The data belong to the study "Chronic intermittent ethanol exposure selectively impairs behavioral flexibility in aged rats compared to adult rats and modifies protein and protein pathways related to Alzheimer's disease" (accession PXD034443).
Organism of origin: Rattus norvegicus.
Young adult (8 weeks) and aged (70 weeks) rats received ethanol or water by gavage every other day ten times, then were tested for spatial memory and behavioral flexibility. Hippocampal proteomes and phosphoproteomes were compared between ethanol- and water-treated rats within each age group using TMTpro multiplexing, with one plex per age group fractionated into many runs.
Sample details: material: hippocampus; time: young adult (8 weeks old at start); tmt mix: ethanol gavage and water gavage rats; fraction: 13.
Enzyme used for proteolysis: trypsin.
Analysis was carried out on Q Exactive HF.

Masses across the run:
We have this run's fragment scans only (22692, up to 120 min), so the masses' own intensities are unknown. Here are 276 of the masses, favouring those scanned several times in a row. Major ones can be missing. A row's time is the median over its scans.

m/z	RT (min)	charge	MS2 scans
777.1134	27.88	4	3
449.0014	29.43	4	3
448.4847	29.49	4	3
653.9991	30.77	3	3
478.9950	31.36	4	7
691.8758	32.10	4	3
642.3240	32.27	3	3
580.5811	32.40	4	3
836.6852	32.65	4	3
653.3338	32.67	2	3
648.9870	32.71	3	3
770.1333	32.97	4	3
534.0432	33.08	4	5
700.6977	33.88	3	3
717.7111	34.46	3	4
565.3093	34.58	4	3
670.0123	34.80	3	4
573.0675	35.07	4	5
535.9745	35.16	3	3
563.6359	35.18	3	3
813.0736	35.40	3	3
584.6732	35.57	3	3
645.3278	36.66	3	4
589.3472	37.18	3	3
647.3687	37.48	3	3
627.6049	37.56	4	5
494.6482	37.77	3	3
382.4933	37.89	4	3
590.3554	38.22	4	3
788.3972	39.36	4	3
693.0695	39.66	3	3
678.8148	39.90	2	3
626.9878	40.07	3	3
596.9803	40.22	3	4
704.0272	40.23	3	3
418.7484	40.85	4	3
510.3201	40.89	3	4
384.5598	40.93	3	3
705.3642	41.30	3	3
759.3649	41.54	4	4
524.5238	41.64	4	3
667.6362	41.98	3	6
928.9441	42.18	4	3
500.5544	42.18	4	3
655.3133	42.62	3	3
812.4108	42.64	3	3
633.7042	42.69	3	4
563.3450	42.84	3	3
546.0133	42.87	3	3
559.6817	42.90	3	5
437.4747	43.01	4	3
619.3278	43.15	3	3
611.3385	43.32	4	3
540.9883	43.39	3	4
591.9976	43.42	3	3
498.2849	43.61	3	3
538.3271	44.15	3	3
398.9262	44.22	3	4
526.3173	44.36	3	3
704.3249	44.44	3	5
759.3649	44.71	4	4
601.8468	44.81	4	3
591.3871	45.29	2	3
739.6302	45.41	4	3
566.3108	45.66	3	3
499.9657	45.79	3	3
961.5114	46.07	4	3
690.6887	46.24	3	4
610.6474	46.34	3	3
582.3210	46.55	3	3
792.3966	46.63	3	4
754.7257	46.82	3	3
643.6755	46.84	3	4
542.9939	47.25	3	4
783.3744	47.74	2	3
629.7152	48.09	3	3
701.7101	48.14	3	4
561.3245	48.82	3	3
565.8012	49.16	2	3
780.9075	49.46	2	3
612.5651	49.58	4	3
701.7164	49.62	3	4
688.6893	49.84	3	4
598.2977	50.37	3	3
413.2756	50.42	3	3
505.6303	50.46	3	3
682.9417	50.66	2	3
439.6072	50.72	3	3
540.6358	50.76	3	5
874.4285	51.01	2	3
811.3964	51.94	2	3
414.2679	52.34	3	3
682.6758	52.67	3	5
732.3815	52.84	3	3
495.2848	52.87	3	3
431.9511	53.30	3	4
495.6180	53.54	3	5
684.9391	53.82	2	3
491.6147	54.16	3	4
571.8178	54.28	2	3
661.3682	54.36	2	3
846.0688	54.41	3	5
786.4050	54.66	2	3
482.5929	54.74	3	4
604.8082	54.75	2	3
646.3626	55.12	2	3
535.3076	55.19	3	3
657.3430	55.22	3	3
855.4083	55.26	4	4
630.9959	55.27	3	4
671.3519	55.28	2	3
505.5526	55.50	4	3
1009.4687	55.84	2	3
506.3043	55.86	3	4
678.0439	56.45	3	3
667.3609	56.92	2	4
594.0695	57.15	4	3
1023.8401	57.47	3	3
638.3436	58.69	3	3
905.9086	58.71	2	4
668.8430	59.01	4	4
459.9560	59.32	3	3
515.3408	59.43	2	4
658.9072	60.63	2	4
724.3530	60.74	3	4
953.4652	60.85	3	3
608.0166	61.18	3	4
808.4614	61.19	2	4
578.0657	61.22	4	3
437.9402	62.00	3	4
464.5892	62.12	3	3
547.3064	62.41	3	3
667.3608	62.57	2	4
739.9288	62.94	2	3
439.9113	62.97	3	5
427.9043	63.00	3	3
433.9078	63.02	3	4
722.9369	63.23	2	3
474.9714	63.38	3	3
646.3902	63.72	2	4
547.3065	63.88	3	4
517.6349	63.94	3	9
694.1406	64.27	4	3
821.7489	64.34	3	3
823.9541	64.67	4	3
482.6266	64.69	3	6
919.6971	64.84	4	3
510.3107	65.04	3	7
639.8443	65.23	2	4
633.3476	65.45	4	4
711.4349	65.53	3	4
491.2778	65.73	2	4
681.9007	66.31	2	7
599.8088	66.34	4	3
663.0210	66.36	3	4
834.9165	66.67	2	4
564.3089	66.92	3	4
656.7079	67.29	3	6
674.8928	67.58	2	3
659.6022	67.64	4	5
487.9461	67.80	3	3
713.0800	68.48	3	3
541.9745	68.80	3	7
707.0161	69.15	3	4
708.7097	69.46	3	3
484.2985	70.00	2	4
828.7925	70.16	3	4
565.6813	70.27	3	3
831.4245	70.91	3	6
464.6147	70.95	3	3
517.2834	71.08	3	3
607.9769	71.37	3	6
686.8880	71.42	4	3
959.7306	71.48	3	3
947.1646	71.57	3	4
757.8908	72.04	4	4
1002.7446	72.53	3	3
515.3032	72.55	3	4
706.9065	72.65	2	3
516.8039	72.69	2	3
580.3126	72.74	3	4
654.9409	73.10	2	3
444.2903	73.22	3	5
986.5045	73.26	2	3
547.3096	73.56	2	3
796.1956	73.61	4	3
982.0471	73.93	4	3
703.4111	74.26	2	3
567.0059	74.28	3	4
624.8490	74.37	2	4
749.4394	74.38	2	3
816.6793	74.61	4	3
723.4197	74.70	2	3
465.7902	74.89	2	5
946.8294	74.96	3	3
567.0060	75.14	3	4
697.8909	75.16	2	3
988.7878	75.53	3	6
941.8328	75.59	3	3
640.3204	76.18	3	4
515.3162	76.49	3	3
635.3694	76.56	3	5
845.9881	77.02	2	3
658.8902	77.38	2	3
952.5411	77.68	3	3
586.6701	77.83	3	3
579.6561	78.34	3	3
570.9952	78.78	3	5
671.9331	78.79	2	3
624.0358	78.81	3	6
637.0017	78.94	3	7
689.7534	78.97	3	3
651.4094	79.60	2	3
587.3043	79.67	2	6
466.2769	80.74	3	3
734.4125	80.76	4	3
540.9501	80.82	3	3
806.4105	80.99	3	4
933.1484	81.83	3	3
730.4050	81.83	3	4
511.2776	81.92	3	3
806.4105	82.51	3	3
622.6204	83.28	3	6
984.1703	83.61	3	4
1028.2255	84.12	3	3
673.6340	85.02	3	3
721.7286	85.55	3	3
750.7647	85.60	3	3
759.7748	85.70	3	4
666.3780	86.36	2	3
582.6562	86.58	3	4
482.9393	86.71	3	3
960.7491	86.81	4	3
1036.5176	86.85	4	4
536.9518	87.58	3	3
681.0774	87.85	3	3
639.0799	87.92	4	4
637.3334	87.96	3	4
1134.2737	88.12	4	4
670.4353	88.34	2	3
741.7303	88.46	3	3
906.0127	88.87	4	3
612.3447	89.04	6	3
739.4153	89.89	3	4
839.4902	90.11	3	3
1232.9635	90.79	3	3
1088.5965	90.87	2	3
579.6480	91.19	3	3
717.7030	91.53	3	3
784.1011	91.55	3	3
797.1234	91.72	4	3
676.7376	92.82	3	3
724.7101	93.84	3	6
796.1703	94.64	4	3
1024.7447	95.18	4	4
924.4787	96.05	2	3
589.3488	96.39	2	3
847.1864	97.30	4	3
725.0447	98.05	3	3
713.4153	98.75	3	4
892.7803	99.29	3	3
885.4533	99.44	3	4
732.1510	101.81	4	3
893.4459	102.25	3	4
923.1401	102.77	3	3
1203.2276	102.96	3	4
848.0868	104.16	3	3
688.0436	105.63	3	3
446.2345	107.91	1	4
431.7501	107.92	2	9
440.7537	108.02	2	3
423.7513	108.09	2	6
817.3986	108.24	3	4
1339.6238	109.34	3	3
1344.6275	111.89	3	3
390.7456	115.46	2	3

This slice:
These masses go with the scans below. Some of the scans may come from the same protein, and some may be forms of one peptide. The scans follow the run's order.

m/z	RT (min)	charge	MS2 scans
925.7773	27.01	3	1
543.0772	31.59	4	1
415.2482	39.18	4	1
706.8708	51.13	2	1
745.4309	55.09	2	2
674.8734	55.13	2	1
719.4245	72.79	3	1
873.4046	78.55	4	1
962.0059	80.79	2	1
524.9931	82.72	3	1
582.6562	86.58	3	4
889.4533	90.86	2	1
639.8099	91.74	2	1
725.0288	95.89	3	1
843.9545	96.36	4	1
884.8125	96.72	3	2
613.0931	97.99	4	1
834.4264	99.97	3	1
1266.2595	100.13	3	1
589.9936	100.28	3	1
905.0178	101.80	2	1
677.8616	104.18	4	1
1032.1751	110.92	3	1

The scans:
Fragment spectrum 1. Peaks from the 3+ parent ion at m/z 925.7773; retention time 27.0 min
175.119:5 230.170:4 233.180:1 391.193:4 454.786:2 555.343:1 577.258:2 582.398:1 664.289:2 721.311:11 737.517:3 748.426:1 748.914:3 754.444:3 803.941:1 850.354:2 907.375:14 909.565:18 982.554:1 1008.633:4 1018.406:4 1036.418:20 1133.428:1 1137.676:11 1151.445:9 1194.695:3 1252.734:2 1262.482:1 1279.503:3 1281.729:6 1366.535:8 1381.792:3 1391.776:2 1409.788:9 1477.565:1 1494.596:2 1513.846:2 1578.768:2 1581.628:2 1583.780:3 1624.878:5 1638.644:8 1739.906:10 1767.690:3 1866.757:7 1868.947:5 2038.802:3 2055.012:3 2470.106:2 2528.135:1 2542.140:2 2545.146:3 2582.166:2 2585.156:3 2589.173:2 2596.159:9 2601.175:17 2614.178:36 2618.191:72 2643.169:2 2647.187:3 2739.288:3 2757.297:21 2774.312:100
Fragment ions: 175.119 y1 +R, 391.193 y3 +SE, 577.258 y5 +GE, 664.289 y6 +S, 721.311 y7 +G, 850.354 y8 +E, 907.375 y9 +G, 1036.418 y10 +E, 1151.445 y11 +D, 1279.503 y12 +Q, 1366.535 y13 +S, 1494.596 y14 +Q, 1581.628 y15 +S, 1638.644 y16 +G, 1767.690 y17 +E, 1866.757 y18 +V, 2038.802 y20 +GD, 737.517 b1 +[+304.2071]-K[+304.2071], 909.565 b3 +GD, 1008.633 b4 +V, 1137.676 b5 +E, 1194.695 b6 +G, 1281.729 b7 +S, 1409.788 b8 +Q, 748.914 b9 2+ +S, 1624.878 b10 +Q, 1739.906 b11 +D, 1868.947 b12 +E, 2055.012 b14 +GE, 1018.406 y10-H2O, 1133.428 y11-H2O, 1262.482 y12-NH3, 1477.565 y14-NH3, 1391.776 b8-H2O, 803.941 b10-H2O 2+, 1381.792 a8
Interpretation: [+304.2071]-K[+304.2071]GDVEGSQSQDEGEGSGESER 99%
Protein: Structural maintenance of chromosomes protein 3 (Smc3, P97690)

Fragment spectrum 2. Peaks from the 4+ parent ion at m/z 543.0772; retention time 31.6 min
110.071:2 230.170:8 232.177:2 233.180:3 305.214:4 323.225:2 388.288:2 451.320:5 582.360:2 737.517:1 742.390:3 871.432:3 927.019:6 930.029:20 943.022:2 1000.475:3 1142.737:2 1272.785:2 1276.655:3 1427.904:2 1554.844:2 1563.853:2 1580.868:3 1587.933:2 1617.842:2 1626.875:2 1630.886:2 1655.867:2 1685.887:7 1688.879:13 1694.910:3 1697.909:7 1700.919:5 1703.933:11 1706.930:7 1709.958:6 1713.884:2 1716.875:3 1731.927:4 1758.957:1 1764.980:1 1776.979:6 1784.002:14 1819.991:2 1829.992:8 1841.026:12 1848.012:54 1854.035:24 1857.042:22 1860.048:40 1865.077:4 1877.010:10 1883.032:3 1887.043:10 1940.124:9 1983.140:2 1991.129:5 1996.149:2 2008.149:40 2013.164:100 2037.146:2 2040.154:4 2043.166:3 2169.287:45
Fragment ions: 451.320 y1 +K[+304.2071], 582.360 y2 +M, 742.390 y3 +C[+57.0215], 871.432 y4 +E, 1000.475 y5 +E, 737.517 b1 +[+304.2071]-K[+304.2071], 1427.904 b4 +K[+304.2071]EE, 1587.933 b5 +C[+57.0215], 2169.287 prec, 305.214 intact tag
Interpretation: [+304.2071]-K[+304.2071]K[+304.2071]EEC[+57.0215]MK[+304.2071] 90%
Protein: Structural maintenance of chromosomes protein 3 (Smc3, P97690)

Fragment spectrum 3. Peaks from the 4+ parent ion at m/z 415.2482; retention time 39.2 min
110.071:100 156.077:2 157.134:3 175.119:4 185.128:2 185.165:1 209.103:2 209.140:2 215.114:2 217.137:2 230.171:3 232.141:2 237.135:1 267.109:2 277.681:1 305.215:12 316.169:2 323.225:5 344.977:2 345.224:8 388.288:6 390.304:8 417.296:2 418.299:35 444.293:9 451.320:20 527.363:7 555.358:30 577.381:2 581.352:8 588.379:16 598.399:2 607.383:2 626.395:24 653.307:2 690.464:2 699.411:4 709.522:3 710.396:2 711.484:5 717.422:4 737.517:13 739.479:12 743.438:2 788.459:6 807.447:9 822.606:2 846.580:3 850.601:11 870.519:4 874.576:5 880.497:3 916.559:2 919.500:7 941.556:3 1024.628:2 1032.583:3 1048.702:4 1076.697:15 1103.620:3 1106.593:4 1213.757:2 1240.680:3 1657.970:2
Fragment ions: 451.320 y1 +K[+304.2071], 588.379 y2 +H, 717.422 y3 +E, 788.459 y4 +A, 919.500 y5 +M, 1032.583 y6 +I, 1103.620 y7 +A, 1240.680 y8 +H, 418.299 b1 +[+304.2071]-L, 555.358 b2 +H, 626.395 b3 +A, 739.479 b4 +I, 870.519 b5 +M, 941.556 b6 +A, 699.411 y3-H2O, 390.304 a1, 527.363 a2, 598.399 a3, 711.484 a4, 1657.970 prec, 157.134 internal AI-CO, 185.128 internal AI, 209.103 internal HA, 267.109 internal EH, 316.169 internal AIM, 110.071 imm H, 305.215 intact tag
Interpretation: [+304.2071]-LHAIMAEHK[+304.2071] 99%
Protein: WD repeat domain 17 (Wdr17, A0A8I6A820)
Likely interfering peptide: [+304.2071]-K[+304.2071]IPEHVLGR/4 at m/z 415.02, with 175.119 y1, 232.141 y2, 345.224 y3, 444.293 y4, 581.352 y5, 710.396 y6, 807.447 y7, 850.601 b2, 1076.697 b4, 1213.757 b5

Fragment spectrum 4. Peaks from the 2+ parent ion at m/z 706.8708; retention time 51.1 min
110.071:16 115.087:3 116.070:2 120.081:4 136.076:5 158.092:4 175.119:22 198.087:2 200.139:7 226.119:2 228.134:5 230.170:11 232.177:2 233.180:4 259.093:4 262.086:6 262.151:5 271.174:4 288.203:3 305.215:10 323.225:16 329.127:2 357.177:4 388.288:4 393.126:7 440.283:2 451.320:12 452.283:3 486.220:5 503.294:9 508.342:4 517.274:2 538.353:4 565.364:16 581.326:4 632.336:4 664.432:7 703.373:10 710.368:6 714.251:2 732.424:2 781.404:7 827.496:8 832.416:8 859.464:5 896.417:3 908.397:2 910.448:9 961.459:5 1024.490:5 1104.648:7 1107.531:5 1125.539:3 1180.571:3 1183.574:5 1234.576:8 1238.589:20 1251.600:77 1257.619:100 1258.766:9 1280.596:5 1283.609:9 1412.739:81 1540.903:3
Fragment ions: 175.119 y1 +R, 288.203 y2 +L, 503.294 y4 +NT, 632.336 y5 +E, 703.373 y6 +A, 832.416 y7 +E, 961.459 y8 +E, 452.283 b1 +[+304.2071]-F, 581.326 b2 +E, 710.368 b3 +E, 781.404 b4 +A, 910.448 b5 +E, 1024.490 b6 +N, 1125.539 b7 +T, 158.092 y1-NH3, 271.174 y2-NH3, 1107.531 b7-H2O, 1412.739 prec, 120.081 imm F, 305.215 intact tag
Interpretation: [+304.2071]-FEEAENTLR 99%
Protein: Clusterin-associated protein 1 (Cluap1, Q6AYJ5)

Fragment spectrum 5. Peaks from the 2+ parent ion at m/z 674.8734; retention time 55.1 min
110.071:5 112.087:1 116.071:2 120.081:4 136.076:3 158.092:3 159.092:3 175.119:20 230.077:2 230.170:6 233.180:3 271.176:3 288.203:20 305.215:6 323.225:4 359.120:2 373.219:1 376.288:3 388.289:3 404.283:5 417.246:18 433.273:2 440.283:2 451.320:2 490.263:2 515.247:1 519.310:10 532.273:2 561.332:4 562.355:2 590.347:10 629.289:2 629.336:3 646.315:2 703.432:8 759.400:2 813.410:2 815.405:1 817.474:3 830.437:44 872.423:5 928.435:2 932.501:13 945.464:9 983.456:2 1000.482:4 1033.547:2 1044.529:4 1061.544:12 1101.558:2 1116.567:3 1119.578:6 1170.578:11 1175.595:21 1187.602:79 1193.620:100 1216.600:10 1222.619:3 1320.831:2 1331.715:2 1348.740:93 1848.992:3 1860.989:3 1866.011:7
Fragment ions: 175.119 y1 +R, 288.203 y2 +I, 417.246 y3 +E, 532.273 y4 +D, 646.315 y5 +N, 759.400 y6 +L, 830.437 y7 +A, 945.464 y8 +D, 404.283 b1 +[+304.2071]-V, 519.310 b2 +D, 590.347 b3 +A, 703.432 b4 +L, 817.474 b5 +N, 932.501 b6 +D, 1061.544 b7 +E, 158.092 y1-NH3, 271.176 y2-NH3, 515.247 y4-NH3, 629.289 y5-NH3, 813.410 y7-NH3, 928.435 y8-NH3, 376.288 a1, 562.355 a3, 1033.547 a7, 1348.740 prec, 359.120 internal NDE, 112.087 imm R-NH3, 305.215 intact tag
Interpretation: [+304.2071]-VDALNDEIR 99%
Protein: Structural maintenance of chromosomes protein 3 (Smc3, P97690)

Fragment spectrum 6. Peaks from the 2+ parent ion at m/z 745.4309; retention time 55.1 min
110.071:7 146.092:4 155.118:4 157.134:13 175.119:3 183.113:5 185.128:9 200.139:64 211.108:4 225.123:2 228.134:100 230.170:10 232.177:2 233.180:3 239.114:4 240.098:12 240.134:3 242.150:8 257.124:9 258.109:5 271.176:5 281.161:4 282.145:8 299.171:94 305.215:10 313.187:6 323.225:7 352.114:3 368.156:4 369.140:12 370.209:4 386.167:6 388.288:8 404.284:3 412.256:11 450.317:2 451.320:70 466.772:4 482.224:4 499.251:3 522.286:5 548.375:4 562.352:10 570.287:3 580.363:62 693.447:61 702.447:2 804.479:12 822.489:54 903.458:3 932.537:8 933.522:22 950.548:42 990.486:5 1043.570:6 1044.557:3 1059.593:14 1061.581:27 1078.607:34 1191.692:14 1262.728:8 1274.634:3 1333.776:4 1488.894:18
Fragment ions: 451.320 y1 +K[+304.2071], 580.363 y2 +E, 693.447 y3 +L, 822.489 y4 +E, 950.548 y5 +Q, 1078.607 y6 +Q, 1191.692 y7 +I, 1262.728 y8 +A, 228.134 b2 +NI, 299.171 b3 +A, 412.256 b4 +I, 562.352 y2-H2O, 804.479 y4-H2O, 932.537 y5-H2O, 933.522 y5-NH3, 466.772 y5-H2O 2+, 1061.581 y6-NH3, 211.108 b2-NH3, 281.161 b3-H2O, 282.145 b3-NH3, 200.139 a2, 271.176 a3, 157.134 internal IA-CO, 185.128 internal IA, 240.098 internal QE-H2O, 242.150 internal IQ, 257.124 internal QQ, 258.109 internal QE, 313.187 internal AIQ, 368.156 internal QQE-H2O, 370.209 internal IQQ, 386.167 internal QQE, 499.251 internal IQQE, 305.215 intact tag
Interpretation: NIAIQQELEK[+304.2071] 99%
Protein: STAM-binding protein (Stambp, Q8R424)

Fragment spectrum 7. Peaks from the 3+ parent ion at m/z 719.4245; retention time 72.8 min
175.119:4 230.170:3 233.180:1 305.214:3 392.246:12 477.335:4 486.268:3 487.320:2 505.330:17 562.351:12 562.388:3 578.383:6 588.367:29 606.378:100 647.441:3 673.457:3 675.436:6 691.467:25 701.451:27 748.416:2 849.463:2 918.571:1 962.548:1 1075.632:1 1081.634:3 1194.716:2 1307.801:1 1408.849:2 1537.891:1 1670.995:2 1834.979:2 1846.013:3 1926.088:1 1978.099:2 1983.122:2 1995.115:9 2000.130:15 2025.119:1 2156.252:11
Fragment ions: 175.119 y1 +R, 486.268 y4 +PVD, 918.571 y5 +K[+304.2071], 1081.634 y6 +Y, 1194.716 y7 +L, 1307.801 y8 +L, 1408.849 y9 +T, 1537.891 y10 +E, 748.416 b4, 849.463 b5 +T, 962.548 b6 +L, 1075.632 b7 +L, 1670.995 b9 +YK[+304.2071], 2156.252 prec, 305.214 intact tag
Interpretation: [+304.2071]-NSLETLLYK[+304.2071]PVDR 90%
Protein: Breakpoint cluster region protein (Bcr, F1LXF1)

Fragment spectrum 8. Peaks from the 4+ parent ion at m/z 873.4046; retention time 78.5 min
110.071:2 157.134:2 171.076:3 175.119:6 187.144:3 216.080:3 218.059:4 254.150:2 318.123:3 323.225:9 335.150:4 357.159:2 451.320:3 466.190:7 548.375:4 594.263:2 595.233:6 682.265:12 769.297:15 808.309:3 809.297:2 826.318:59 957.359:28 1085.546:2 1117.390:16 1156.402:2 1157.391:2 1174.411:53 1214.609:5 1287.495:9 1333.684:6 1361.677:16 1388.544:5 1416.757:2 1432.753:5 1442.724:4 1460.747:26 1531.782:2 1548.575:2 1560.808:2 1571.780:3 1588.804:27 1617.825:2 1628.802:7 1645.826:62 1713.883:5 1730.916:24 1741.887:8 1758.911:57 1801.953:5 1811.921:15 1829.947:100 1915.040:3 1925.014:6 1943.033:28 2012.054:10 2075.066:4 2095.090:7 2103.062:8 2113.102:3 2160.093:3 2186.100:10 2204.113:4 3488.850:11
Fragment ions: 175.119 y1 +R, 335.150 y2 +C[+57.0215], 466.190 y3 +M, 595.233 y4 +E, 682.265 y5 +S, 769.297 y6 +S, 826.318 y7 +G, 957.359 y8 +M, 1117.390 y9 +C[+57.0215], 1174.411 y10 +G, 1287.495 y11 +L, 1388.544 y12 +T, 1548.575 y13 +C[+57.0215], 1214.609 b8, 1361.677 b9 +F, 1460.747 b10 +V, 1588.804 b11 +Q, 1645.826 b12 +G, 1758.911 b13 +L, 1829.947 b14 +A, 1943.033 b15 +L, 2103.062 b16 +C[+57.0215], 2204.113 b17 +T, 318.123 y2-NH3, 808.309 y7-H2O, 809.297 y7-NH3, 1156.402 y10-H2O, 1157.391 y10-NH3, 1442.724 b10-H2O, 1571.780 b11-NH3, 1628.802 b12-NH3, 1741.887 b13-NH3, 1811.921 b14-H2O, 1925.014 b15-H2O, 2186.100 b17-H2O, 1333.684 a9, 1432.753 a10, 1560.808 a11, 1617.825 a12, 1730.916 a13, 1801.953 a14, 1915.040 a15, 2075.066 a16, 218.059 internal GC[+57.0215], 110.071 imm H
Interpretation: [+304.2071]-NDLNHSTQFVQGLALC[+57.0215]TLGC[+57.0215]MGSSEMC[+57.0215]R 99%
Protein: AP-1 complex subunit gamma (Ap1g1, A0A8I5Y697)

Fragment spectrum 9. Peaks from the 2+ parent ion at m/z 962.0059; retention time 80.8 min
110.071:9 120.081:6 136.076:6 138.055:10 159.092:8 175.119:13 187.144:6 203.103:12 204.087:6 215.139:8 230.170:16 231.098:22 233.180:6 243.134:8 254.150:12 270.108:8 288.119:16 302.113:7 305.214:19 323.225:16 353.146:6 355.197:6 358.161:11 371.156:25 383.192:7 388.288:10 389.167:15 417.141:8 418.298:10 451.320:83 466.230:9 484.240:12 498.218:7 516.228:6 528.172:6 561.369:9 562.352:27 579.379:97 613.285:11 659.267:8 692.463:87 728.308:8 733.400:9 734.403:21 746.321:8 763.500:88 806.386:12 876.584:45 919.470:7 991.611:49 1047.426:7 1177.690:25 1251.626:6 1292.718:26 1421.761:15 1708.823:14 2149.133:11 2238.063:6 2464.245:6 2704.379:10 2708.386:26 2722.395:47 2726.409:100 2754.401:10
Fragment ions: 451.320 y1 +K[+304.2071], 579.379 y2 +Q, 692.463 y3 +I, 763.500 y4 +A, 876.584 y5 +L, 991.611 y6 +D, 1177.690 y7 +W, 1292.718 y8 +D, 1421.761 y9 +E, 231.098 b2 +TE, 288.119 b3 +G, 389.167 b4 +T, 746.321 b7 +LED, 1047.426 b9 +WD, 561.369 y2-H2O, 562.352 y2-NH3, 270.108 b3-H2O, 371.156 b4-H2O, 484.240 b5-H2O, 613.285 b6-H2O, 728.308 b7-H2O, 203.103 a2, 187.144 internal TL-CO, 215.139 internal TL, 243.134 internal LE, 302.113 internal DW, 358.161 internal LED, 417.141 internal DWD, 159.092 imm W, 305.214 intact tag
Interpretation: TEGTLEDWDLAIQK[+304.2071] 99%
Protein: Spliceosome associated factor 3, U4/U6 recycling protein (Sart3, D3ZAS8)

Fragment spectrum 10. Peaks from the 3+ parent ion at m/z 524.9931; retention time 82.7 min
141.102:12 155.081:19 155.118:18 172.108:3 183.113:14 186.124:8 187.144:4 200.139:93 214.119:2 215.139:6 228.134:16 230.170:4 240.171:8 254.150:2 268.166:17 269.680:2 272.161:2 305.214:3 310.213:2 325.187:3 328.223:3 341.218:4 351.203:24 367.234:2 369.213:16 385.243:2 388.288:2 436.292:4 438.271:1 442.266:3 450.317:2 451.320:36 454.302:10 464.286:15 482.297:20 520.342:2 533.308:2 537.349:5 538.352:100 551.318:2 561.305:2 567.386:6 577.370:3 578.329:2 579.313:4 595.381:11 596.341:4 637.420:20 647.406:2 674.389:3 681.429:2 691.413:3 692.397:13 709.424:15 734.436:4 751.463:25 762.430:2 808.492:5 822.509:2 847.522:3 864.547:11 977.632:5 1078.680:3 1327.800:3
Fragment ions: 451.320 y1 +K[+304.2071], 538.352 y2 +S, 269.680 y2 2+, 637.420 y3 +V, 751.463 y4 +N, 864.547 y5 +L, 977.632 y6 +L, 1078.680 y7 +T, 228.134 b2 +NI, 325.187 b3 +P, 596.341 b6 +GIT, 709.424 b7 +L, 822.509 b8 +L, 520.342 y2-H2O, 734.436 y4-NH3, 367.234 y4-H2O 2+, 847.522 y5-NH3, 578.329 b6-H2O, 579.313 b6-NH3, 691.413 b7-H2O, 692.397 b7-NH3, 200.139 a2, 681.429 a7, 155.081 internal PG, 186.124 internal NV-CO, 187.144 internal IT-CO, 214.119 internal NV, 215.139 internal IT, 254.150 internal GIT-H2O, 268.166 internal IPG, 272.161 internal GIT, 310.213 internal ITL-H2O, 328.223 internal ITL, 341.218 internal LLN, 369.213 internal PGIT, 385.243 internal GITL, 442.266 internal TLLN, 482.297 internal PGITL, 595.381 internal PGITLL, 305.214 intact tag
Interpretation: NIPGITLLNVSK[+304.2071] 99%
Protein: Large ribosomal subunit protein uL4 (Rpl4, P50878)

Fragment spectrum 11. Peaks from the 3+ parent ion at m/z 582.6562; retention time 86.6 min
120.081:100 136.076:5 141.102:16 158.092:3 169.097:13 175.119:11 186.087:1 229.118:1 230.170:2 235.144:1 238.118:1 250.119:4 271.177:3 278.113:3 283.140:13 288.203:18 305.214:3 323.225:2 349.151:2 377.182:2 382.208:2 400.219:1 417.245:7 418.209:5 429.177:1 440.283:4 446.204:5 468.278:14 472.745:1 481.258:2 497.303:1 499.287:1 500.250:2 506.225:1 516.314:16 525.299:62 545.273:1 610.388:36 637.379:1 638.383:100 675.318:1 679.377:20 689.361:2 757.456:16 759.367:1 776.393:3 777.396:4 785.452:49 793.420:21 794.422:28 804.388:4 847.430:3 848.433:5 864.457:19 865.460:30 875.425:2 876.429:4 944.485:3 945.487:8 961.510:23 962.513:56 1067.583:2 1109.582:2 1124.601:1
Fragment ions: 175.119 y1 +R, 288.203 y2 +L, 417.245 y3 +E, 516.314 y4 +V, 679.377 y5 +Y, 793.420 y6 +N, 864.457 y7 +A, 961.510 y8 +P, 481.258 y8 2+, 468.278 b1 +[+304.2071]-Y, 525.299 b2 +G, 638.383 b3 +L, 785.452 b4 +F, 1067.583 b7 +PAN, 158.092 y1-NH3, 271.177 y2-NH3, 400.219 y3-NH3, 499.287 y4-NH3, 776.393 y6-NH3, 847.430 y7-NH3, 944.485 y8-NH3, 472.745 y8-NH3 2+, 440.283 a1, 497.303 a2, 610.388 a3, 757.456 a4, 141.102 internal PA-CO, 169.097 internal PA, 186.087 internal AN, 229.118 internal VE, 250.119 internal NY-CO, 278.113 internal NY, 283.140 internal PAN, 349.151 internal ANY, 377.182 internal NYV, 446.204 internal PANY, 506.225 internal NYVE, 545.273 internal PANYV, 120.081 imm F, 136.076 imm Y, 305.214 intact tag
Interpretation: [+304.2071]-YGLFPANYVELR 99%
Protein: Src substrate cortactin (Cttn, Q66HL2)

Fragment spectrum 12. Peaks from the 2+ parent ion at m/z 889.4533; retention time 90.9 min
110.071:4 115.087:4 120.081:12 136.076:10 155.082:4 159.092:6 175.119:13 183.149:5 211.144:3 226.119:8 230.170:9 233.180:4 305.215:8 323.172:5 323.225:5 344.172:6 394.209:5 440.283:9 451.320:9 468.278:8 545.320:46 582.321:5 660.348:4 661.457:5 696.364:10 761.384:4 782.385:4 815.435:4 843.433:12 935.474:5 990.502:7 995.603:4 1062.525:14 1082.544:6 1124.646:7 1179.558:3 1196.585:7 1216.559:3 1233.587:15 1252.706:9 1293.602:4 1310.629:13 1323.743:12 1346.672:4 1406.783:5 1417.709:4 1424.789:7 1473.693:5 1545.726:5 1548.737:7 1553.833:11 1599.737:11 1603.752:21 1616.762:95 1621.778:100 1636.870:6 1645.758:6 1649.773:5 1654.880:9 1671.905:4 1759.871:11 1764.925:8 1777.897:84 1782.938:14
Fragment ions: 175.119 y1 +R, 545.320 y4 +LAW, 660.348 y5 +D, 935.474 y7 +FQ, 1082.544 y8 +F, 1196.585 y9 +N, 1310.629 y10 +N, 468.278 b1 +[+304.2071]-Y, 582.321 b2 +N, 696.364 b3 +N, 843.433 b4 +F, 990.502 b5 +F, 1233.587 b7 +QD, 1346.672 b8 +L, 1417.709 b9 +A, 344.172 y2-NH3, 1179.558 y9-NH3, 1293.602 y10-NH3, 1216.559 b7-NH3, 440.283 a1, 815.435 a4, 1777.897 prec, 120.081 imm F, 136.076 imm Y, 159.092 imm W, 305.215 intact tag
Interpretation: [+304.2071]-YNNFFQDLAWR 99%
Protein: Phosphofurin acidic cluster sorting protein 2 (Pacs2, D3ZJG4)

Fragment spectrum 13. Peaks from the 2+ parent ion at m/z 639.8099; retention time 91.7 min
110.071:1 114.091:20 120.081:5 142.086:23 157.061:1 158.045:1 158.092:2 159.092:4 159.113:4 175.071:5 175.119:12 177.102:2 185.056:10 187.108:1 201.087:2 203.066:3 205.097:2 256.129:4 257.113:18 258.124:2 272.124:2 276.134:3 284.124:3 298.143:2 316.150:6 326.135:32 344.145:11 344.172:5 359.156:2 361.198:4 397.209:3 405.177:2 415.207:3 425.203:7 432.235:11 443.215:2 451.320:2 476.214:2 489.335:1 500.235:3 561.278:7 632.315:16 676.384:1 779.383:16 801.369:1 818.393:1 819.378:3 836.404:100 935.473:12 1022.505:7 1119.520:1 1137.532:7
Fragment ions: 175.119 y1 +R, 361.198 y2 +W, 432.235 y3 +A, 561.278 y4 +E, 632.315 y5 +A, 779.383 y6 +F, 836.404 y7 +G, 935.473 y8 +V, 1022.505 y9 +S, 1137.532 y10 +D, 142.086 b1 +[+42.0106]-V, 257.113 b2 +D, 344.145 b3 +S, 443.215 b4 +V, 500.235 b5 +G, 158.092 y1-NH3, 344.172 y2-NH3, 415.207 y3-NH3, 818.393 y7-H2O, 819.378 y7-NH3, 1119.520 y10-H2O, 326.135 b3-H2O, 425.203 b4-H2O, 114.091 a1, 316.150 a3, 159.113 internal SV-CO, 175.071 internal DS-CO, 177.102 internal GF-CO, 185.056 internal DS-H2O, 187.108 internal SV, 201.087 internal AE, 203.066 internal DS, 205.097 internal GF, 258.124 internal AW, 272.124 internal AEA, 276.134 internal GFA, 359.156 internal DSVG, 405.177 internal GFAE, 120.081 imm F, 159.092 imm W
Interpretation: [+42.0106]-VDSVGFAEAWR 99%
Protein: Breakpoint cluster region protein (Bcr, F1LXF1)

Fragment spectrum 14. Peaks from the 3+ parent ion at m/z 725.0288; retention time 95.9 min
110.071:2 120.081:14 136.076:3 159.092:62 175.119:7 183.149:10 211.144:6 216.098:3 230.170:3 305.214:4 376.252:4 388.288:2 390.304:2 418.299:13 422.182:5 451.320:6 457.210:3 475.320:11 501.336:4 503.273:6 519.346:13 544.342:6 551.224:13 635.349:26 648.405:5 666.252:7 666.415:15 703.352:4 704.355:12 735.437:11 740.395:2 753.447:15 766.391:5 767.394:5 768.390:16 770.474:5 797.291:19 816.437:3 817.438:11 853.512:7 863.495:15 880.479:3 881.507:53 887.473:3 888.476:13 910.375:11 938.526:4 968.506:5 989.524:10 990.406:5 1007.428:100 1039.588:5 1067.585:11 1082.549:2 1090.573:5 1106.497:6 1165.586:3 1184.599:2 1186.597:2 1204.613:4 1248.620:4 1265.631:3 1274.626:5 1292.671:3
Fragment ions: 175.119 y1 +R, 422.182 y3 +SC[+57.0215], 551.224 y4 +E, 666.252 y5 +D, 797.291 y6 +M, 910.375 y7 +L, 1007.428 y8 +P, 1106.497 y9 +V, 418.299 b1 +[+304.2071]-I, 519.346 b2 +T, 666.415 b3 +F, 753.447 b4 +S, 881.507 b5 +Q, 1067.585 b6 +W, 990.406 y8-NH3, 501.336 b2-H2O, 648.405 b3-H2O, 735.437 b4-H2O, 863.495 b5-H2O, 390.304 a1, 853.512 a5, 1039.588 a6, 183.149 internal PL-CO, 211.144 internal PL, 216.098 internal SQ, 457.210 internal PLMD, 120.081 imm F, 159.092 imm W, 305.214 intact tag
Interpretation: [+304.2071]-ITFSQWVPLMDESC[+57.0215]R 99%
Protein: Bifunctional epoxide hydrolase 2 (Ephx2, P80299)
Likely interfering peptide: [+304.2071]-AVC[+57.0215]MLSNTTAIAEAWAR/3 at m/z 723.71, with 475.320 b2, 503.273 y4, 635.349 b3, 703.352 y6, 766.391 b4, 816.437 y7, 887.473 y8

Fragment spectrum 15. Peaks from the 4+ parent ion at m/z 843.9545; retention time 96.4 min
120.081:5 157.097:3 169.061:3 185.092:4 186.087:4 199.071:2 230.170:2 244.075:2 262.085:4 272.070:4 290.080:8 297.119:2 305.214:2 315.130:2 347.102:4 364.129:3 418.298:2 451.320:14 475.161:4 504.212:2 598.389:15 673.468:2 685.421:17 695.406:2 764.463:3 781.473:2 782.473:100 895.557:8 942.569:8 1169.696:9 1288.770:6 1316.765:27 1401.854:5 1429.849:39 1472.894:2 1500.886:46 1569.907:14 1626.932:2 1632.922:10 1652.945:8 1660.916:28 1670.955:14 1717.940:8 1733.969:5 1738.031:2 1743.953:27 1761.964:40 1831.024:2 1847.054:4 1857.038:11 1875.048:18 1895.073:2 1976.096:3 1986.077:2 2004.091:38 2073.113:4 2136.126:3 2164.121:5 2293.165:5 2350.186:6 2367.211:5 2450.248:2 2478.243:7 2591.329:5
Fragment ions: 451.320 y1 +K[+304.2071], 598.389 y2 +F, 685.421 y3 +S, 782.473 y4 +P, 895.557 y5 +L, 418.298 b1 +[+304.2071]-L, 673.468 b3 +VR, 942.569 b6 +PGD, 1169.696 b8 +IN, 1316.765 b9 +F, 1429.849 b10 +L, 1500.886 b11 +A, 1660.916 b12 +C[+57.0215], 1761.964 b13 +T, 1875.048 b14 +L, 2004.091 b15 +E, 2164.121 b16 +C[+57.0215], 2293.165 b17 +E, 2350.186 b18 +G, 2478.243 b19 +Q, 2591.329 b20 +L, 764.463 y4-H2O, 1743.953 b13-H2O, 1857.038 b14-H2O, 1986.077 b15-H2O, 1288.770 a9, 1401.854 a10, 1472.894 a11, 1632.922 a12, 1733.969 a13, 1847.054 a14, 1976.096 a15, 2136.126 a16, 2450.248 a19, 157.097 internal PS-CO, 185.092 internal PS, 186.087 internal GQ, 244.075 internal C[+57.0215]T-H2O, 262.085 internal C[+57.0215]T, 272.070 internal EC[+57.0215]-H2O, 290.080 internal EC[+57.0215], 297.119 internal EGQ-H2O, 315.130 internal EGQ, 347.102 internal C[+57.0215]EG, 475.161 internal C[+57.0215]EGQ, 504.212 internal C[+57.0215]TLE, 120.081 imm F, 305.214 intact tag
Interpretation: [+304.2071]-LVRPGDINFLAC[+57.0215]TLEC[+57.0215]EGQLPSFK[+304.2071] 99%
Protein: Proenkephalin-A (Penk, P04094)

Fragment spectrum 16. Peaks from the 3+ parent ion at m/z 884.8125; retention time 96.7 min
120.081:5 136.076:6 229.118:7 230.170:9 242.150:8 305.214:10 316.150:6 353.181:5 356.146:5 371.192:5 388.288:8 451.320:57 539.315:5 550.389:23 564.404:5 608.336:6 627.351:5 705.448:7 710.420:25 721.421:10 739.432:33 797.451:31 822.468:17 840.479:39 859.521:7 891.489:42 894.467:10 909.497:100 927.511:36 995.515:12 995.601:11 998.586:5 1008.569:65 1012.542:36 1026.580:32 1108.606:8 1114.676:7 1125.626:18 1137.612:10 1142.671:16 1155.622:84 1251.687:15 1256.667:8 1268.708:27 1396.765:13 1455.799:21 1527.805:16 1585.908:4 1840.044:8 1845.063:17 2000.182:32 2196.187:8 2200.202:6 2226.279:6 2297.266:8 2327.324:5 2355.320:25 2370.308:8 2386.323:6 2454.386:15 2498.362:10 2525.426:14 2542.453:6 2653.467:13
Fragment ions: 451.320 y1 +K[+304.2071], 550.389 y2 +V, 710.420 y3 +C[+57.0215], 797.451 y4 +S, 1012.542 y6 +TN, 1125.626 y7 +L, 1256.667 y8 +M, 539.315 b2 +[+304.2071]-SF, 739.432 b4 +SL, 840.479 b5 +T, 927.511 b6 +S, 1026.580 b7 +V, 1155.622 b8 +E, 1268.708 b9 +L, 1396.765 b10 +Q, 1527.805 b11 +M, 894.467 y5-NH3, 995.515 y6-NH3, 1108.606 y7-NH3, 608.336 b3-H2O, 721.421 b4-H2O, 822.468 b5-H2O, 909.497 b6-H2O, 1008.569 b7-H2O, 1137.612 b8-H2O, 998.586 a7, 229.118 internal VE, 242.150 internal LQ, 316.150 internal SVE, 353.181 internal ELQ-H2O, 371.192 internal ELQ, 120.081 imm F, 305.214 intact tag
Interpretation: [+304.2071]-SFSLTSVELQMLTNSC[+57.0215]VK[+304.2071] 99%
Protein: Breakpoint cluster region protein (Bcr, F1LXF1)

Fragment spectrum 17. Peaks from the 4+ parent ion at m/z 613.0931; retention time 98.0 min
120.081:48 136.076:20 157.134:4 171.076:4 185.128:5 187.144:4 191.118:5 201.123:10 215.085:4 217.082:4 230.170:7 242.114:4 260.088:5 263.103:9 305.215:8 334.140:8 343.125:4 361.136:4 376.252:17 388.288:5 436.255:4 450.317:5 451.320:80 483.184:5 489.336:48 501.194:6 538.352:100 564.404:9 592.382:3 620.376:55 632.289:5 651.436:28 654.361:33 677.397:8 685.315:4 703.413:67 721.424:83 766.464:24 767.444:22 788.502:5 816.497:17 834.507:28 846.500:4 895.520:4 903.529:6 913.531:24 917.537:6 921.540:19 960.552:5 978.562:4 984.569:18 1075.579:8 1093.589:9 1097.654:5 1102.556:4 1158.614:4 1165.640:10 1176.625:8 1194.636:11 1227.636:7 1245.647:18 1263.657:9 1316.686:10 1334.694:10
Fragment ions: 451.320 y1 +K[+304.2071], 538.352 y2 +S, 651.436 y3 +L, 766.464 y4 +D, 913.531 y5 +F, 984.569 y6 +A, 1097.654 y7 +L, 376.252 b1 +[+304.2071]-A, 489.336 b2 +L, 620.376 b3 +M, 721.424 b4 +T, 834.507 b5 +L, 921.540 b6 +S, 978.562 b7 +G, 1093.589 b8 +D, 1194.636 b9 +T, 895.520 y5-H2O, 703.413 b4-H2O, 816.497 b5-H2O, 903.529 b6-H2O, 960.552 b7-H2O, 1075.579 b8-H2O, 1176.625 b9-H2O, 1263.657 b10-H2O, 1334.694 b11-H2O, 592.382 a3, 157.134 internal AL-CO, 185.128 internal AL, 201.123 internal LS, 217.082 internal DT, 260.088 internal SGD, 263.103 internal FD, 334.140 internal AFD, 361.136 internal SGDT, 120.081 imm F, 305.215 intact tag
Interpretation: [+304.2071]-ALMTLSGDTSALAFDLSK[+304.2071] 99%
Protein: PAXX, non-homologous end joining factor (Paxx, A0A0G2QC22)

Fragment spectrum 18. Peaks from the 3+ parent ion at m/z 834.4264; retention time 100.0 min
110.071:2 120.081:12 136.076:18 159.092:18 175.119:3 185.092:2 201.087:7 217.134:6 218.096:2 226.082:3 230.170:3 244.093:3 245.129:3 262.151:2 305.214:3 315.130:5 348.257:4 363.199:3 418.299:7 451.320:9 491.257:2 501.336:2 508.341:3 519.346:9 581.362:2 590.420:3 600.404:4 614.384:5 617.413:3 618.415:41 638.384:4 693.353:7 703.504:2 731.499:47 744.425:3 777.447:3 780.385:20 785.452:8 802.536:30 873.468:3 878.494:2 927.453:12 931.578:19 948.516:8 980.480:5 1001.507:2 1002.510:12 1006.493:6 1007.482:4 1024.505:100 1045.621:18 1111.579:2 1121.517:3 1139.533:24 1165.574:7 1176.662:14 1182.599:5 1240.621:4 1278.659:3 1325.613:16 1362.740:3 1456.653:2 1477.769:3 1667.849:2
Fragment ions: 175.119 y1 +R, 262.151 y2 +S, 363.199 y3 +T, 491.257 y4 +Q, 693.353 y6 +TT, 780.385 y7 +S, 927.453 y8 +F, 1024.505 y9 +P, 1139.533 y10 +D, 1325.613 y11 +W, 1456.653 y12 +M, 418.299 b1 +[+304.2071]-L, 519.346 b2 +T, 618.415 b3 +V, 731.499 b4 +I, 802.536 b5 +A, 931.578 b6 +E, 1045.621 b7 +N, 1176.662 b8 +M, 1362.740 b9 +W, 1477.769 b10 +D, 1006.493 y9-H2O, 1007.482 y9-NH3, 1121.517 y10-H2O, 501.336 b2-H2O, 600.404 b3-H2O, 590.420 a3, 703.504 a4, 201.087 internal AE, 217.134 internal PF-CO, 226.082 internal EN-H2O, 244.093 internal EN, 245.129 internal PF, 315.130 internal AEN, 120.081 imm F, 159.092 imm W, 305.214 intact tag
Interpretation: [+304.2071]-LTVIAENMWDPFSTTQTSR 99%
Protein: PAX3 and PAX7 binding protein 1 (Paxbp1, D4A8C8)
Likely interfering peptide: [+304.2071]-YLYEEYLQAFTYYK[+304.2071]/3 at m/z 834.78, with 451.320 y1, 581.362 b2, 614.384 y2, 744.425 b3, 777.447 y3, 873.468 b4, 878.494 y4, 1002.510 b5, 1165.574 b6, 1278.659 b7

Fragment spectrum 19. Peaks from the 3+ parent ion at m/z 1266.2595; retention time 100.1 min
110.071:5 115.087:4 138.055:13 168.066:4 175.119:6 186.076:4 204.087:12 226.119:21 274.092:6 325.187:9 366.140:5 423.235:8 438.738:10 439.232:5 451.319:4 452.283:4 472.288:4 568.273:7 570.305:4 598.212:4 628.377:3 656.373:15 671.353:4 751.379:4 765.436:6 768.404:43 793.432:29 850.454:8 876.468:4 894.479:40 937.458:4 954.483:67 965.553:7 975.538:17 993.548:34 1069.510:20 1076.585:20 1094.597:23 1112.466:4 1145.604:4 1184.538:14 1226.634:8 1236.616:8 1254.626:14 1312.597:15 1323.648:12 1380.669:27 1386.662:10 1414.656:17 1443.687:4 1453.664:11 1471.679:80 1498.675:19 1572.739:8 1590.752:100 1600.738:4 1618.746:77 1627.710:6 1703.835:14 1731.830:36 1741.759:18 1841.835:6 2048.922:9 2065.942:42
Fragment ions: 175.119 y1 +R, 423.235 y3 +FT, 570.305 y4 +F, 671.353 y5 +T, 768.404 y6 +P, 954.483 y7 +W, 1069.510 y8 +D, 1184.538 y9 +D, 1312.597 y10 +Q, 1498.675 y11 +W, 1627.710 y12 +E, 1741.759 y13 +N, 2065.942 y16 +PQV, 452.283 b1 +[+304.2071]-F, 656.373 b3 +GF, 793.432 b4 +H, 894.479 b5 +T, 993.548 b6 +V, 1094.597 b7 +T, 1254.626 b8 +C[+57.0215], 1414.656 b9 +C[+57.0215], 1471.679 b10 +G, 1618.746 b11 +F, 1731.830 b12 +I, 751.379 y6-NH3, 937.458 y7-NH3, 2048.922 y16-NH3, 876.468 b5-H2O, 438.738 b5-H2O 2+, 975.538 b6-H2O, 1076.585 b7-H2O, 1236.616 b8-H2O, 1453.664 b10-H2O, 1600.738 b11-H2O, 628.377 a3, 765.436 a4, 965.553 a6, 1226.634 a8, 1386.662 a9, 1443.687 a10, 1590.752 a11, 1703.835 a12, 226.119 internal PQ, 325.187 internal PQV, 439.232 internal HTVT, 568.273 internal PQVNE, 110.071 imm H
Interpretation: [+304.2071]-FGFHTVTC[+57.0215]C[+57.0215]GFIPQVNEWQDDWPTFFTR 99%
Protein: protein-ribulosamine 3-kinase (Fn3k, D3ZZU8)

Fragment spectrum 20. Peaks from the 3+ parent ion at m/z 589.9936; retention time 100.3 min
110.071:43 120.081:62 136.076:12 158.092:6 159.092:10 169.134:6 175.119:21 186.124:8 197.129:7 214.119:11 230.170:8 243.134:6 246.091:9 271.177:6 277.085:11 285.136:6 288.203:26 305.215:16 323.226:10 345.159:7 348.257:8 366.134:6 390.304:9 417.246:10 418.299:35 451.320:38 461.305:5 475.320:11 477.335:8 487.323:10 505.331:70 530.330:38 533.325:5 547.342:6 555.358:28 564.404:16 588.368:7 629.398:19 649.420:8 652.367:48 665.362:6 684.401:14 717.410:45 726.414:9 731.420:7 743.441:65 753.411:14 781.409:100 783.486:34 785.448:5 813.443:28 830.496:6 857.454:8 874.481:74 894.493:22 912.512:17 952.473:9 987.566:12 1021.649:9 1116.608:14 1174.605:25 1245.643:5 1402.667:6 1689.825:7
Fragment ions: 175.119 y1 +R, 288.203 y2 +L, 417.246 y3 +E, 530.330 y4 +L, 629.398 y5 +V, 743.441 y6 +N, 874.481 y7 +M, 987.566 y8 +L, 1116.608 y9 +E, 505.331 b2 +[+304.2071]-SI, 652.367 b3 +M[+15.9949], 781.409 b4 +E, 894.493 b5 +L, 158.092 y1-NH3, 271.177 y2-NH3, 726.414 y6-NH3, 857.454 y7-NH3, 1245.643 y10-H2O, 487.323 b2-H2O, 588.368 b3-CH4SO, 717.410 b4-CH4SO, 830.496 b5-CH4SO, 477.335 a2, 753.411 a4, 186.124 internal NV-CO, 214.119 internal NV, 243.134 internal EL, 246.091 internal MN, 277.085 internal M[+15.9949]E, 345.159 internal MNV, 305.215 intact tag
Interpretation: [+304.2071]-SIM[+15.9949]ELMNVLELR 98%
Protein: Structural maintenance of chromosomes protein 3 (Smc3, P97690)

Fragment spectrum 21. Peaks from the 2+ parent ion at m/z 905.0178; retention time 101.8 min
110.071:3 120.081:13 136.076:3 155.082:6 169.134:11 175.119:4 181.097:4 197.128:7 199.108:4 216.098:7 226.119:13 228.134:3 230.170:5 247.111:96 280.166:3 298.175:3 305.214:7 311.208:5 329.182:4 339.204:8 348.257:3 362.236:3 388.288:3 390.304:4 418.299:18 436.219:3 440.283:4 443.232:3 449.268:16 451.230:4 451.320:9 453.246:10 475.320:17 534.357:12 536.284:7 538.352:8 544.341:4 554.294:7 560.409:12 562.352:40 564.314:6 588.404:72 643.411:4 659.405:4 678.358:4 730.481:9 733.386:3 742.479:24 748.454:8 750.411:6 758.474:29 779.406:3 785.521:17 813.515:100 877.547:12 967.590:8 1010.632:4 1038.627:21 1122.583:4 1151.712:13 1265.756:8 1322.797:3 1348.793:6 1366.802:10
Fragment ions: 247.111 y2 +PM, 443.232 y4 +PV, 418.299 b1 +[+304.2071]-L, 475.320 b2 +G, 588.404 b3 +L, 742.479 b5 +PG, 813.515 b6 +A, 967.590 b8 +PG, 1038.627 b9 +A, 1151.712 b10 +L, 1265.756 b11 +N, 1366.802 b12 +T, 1348.793 b12-H2O, 390.304 a1, 560.409 a3, 785.521 a6, 1010.632 a9, 155.082 internal PG, 169.134 internal PV-CO, 181.097 internal TP-H2O, 197.128 internal PV, 199.108 internal TP, 216.098 internal NT, 226.119 internal PGA, 228.134 internal LN, 280.166 internal TPV-H2O, 298.175 internal TPV, 329.182 internal LNT, 339.204 internal LPGA, 451.230 internal PGAPGA, 453.246 internal PGALN, 554.294 internal PGALNT, 305.214 intact tag
Interpretation: [+304.2071]-LGLPGAPGALNTPVPM 99%
Protein: Phosphofurin acidic cluster sorting protein 2 (Pacs2, D3ZJG4)

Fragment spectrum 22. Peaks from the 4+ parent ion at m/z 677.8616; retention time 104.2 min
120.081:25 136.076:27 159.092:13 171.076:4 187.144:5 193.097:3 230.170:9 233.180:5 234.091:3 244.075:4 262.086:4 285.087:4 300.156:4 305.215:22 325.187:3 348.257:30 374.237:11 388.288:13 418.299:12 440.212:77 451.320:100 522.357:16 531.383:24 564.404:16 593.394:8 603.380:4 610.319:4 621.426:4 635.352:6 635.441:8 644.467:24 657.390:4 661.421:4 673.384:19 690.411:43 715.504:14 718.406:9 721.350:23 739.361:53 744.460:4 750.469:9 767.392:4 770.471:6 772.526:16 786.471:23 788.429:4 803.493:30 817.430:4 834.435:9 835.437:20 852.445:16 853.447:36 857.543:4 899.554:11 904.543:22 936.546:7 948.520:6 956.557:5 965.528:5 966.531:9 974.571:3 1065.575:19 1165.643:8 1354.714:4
Fragment ions: 451.320 y1 +K[+304.2071], 564.404 y2 +L, 635.441 y3 +A, 750.469 y4 +D, 936.546 y5 +W, 418.299 b1 +[+304.2071]-L, 531.383 b2 +L, 644.467 b3 +L, 715.504 b4 +A, 772.526 b5 +G, 1165.643 b8 +YDD, 1354.714 prec 2+, 300.156 internal DAL, 120.081 imm F, 136.076 imm Y, 159.092 imm W, 305.215 intact tag
Interpretation: [+304.2071]-LLLAGYDDFNC[+57.0215]SVWDALK[+304.2071] 99%
Protein: Guanine nucleotide-binding protein subunit beta-4 (Gnb4, O35353)

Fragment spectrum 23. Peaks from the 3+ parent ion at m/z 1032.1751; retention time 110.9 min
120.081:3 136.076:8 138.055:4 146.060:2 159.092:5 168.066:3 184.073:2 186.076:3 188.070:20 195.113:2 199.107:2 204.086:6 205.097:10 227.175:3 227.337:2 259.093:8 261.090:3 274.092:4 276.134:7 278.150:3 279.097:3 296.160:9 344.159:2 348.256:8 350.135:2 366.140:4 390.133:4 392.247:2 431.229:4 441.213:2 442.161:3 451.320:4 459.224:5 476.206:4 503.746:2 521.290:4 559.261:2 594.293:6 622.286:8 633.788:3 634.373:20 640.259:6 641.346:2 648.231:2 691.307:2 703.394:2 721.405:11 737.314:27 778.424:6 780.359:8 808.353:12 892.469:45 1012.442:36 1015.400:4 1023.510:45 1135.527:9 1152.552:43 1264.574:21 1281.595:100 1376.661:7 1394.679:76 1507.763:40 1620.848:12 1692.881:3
Fragment ions: 205.097 y1 +W, 276.134 y2 +A, 1012.442 y8, 392.247 b1 +[+304.2071]-S, 521.290 b2 +E, 634.373 b3 +L, 721.405 b4 +S, 778.424 b5 +G, 892.469 b6 +N, 1023.510 b7 +M, 1152.552 b8 +E, 1281.595 b9 +E, 1394.679 b10 +L, 1507.763 b11 +I, 1620.848 b12 +L, 703.394 b4-H2O, 1135.527 b8-NH3, 1264.574 b9-NH3, 1376.661 b10-H2O, 195.113 internal PP, 199.107 internal PT, 227.175 internal LI, 259.093 internal EE, 261.090 internal ME, 278.150 internal PPT-H2O, 279.097 internal YD, 296.160 internal PPT, 350.135 internal YDA, 390.133 internal MEE, 442.161 internal YYD, 459.224 internal PPTY, 622.286 internal PPTYY, 640.259 internal PTYYD, 737.314 internal PPTYYD, 120.081 imm F, 136.076 imm Y, 159.092 imm W
Interpretation: [+304.2071]-SELSGNMEELILALFMPPTYYDAW 99%
Protein: Annexin (Anxa7, F7F6D1)

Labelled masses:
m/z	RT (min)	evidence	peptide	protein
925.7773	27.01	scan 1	[+304.2071]-K[+304.2071]GDVEGSQSQDEGEGSGESER	Smc3
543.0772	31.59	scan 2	[+304.2071]-K[+304.2071]K[+304.2071]EEC[+57.0215]MK[+304.2071]	Smc3
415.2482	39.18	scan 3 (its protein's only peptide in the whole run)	[+304.2071]-LHAIMAEHK[+304.2071]	Wdr17 (rests on one peptide)
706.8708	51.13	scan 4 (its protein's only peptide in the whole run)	[+304.2071]-FEEAENTLR	Cluap1 (rests on one peptide)
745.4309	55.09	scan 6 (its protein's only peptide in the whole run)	NIAIQQELEK[+304.2071]	Stambp (rests on one peptide)
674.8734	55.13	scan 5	[+304.2071]-VDALNDEIR	Smc3
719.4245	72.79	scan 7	[+304.2071]-NSLETLLYK[+304.2071]PVDR	Bcr
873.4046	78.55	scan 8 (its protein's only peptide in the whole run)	[+304.2071]-NDLNHSTQFVQGLALC[+57.0215]TLGC[+57.0215]MGSSEMC[+57.0215]R	Ap1g1 (rests on one peptide)
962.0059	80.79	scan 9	TEGTLEDWDLAIQK[+304.2071]	Sart3
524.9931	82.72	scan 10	NIPGITLLNVSK[+304.2071]	Rpl4
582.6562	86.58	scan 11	[+304.2071]-YGLFPANYVELR	Cttn
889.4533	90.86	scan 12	[+304.2071]-YNNFFQDLAWR	Pacs2
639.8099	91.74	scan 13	[+42.0106]-VDSVGFAEAWR	Bcr
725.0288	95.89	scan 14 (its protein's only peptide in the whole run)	[+304.2071]-ITFSQWVPLMDESC[+57.0215]R	Ephx2 (rests on one peptide)
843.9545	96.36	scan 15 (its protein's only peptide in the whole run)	[+304.2071]-LVRPGDINFLAC[+57.0215]TLEC[+57.0215]EGQLPSFK[+304.2071]	Penk (rests on one peptide)
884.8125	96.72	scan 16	[+304.2071]-SFSLTSVELQMLTNSC[+57.0215]VK[+304.2071]	Bcr
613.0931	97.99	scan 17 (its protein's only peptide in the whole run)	[+304.2071]-ALMTLSGDTSALAFDLSK[+304.2071]	Paxx (rests on one peptide)
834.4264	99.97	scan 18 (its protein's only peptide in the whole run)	[+304.2071]-LTVIAENMWDPFSTTQTSR	Paxbp1 (rests on one peptide)
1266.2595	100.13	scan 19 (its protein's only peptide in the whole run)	[+304.2071]-FGFHTVTC[+57.0215]C[+57.0215]GFIPQVNEWQDDWPTFFTR	Fn3k (rests on one peptide)
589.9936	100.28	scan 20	[+304.2071]-SIM[+15.9949]ELMNVLELR	Smc3
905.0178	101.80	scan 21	[+304.2071]-LGLPGAPGALNTPVPM	Pacs2
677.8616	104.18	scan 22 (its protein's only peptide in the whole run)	[+304.2071]-LLLAGYDDFNC[+57.0215]SVWDALK[+304.2071]	Gnb4 (rests on one peptide)
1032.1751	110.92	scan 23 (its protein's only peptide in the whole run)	[+304.2071]-SELSGNMEELILALFMPPTYYDAW	Anxa7 (rests on one peptide)

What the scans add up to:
- Scans 1, 2, 5 and 20: 4 peptides of Structural maintenance of chromosomes protein 3 (Smc3, P97690). These scans cover residues 797-805, 935-941, 1013-1024 and 1059-1079 of its 1191 residues.
- Scans 7, 13 and 16: 3 peptides of Breakpoint cluster region protein (Bcr, F1LXF1). These scans cover residues 2-12, 636-648 and 870-887 of its 1270 residues.
- Scans 12 and 21: 2 peptides of Phosphofurin acidic cluster sorting protein 2 (Pacs2, D3ZJG4). These scans cover residues 7-22 and 605-615 of its 902 residues.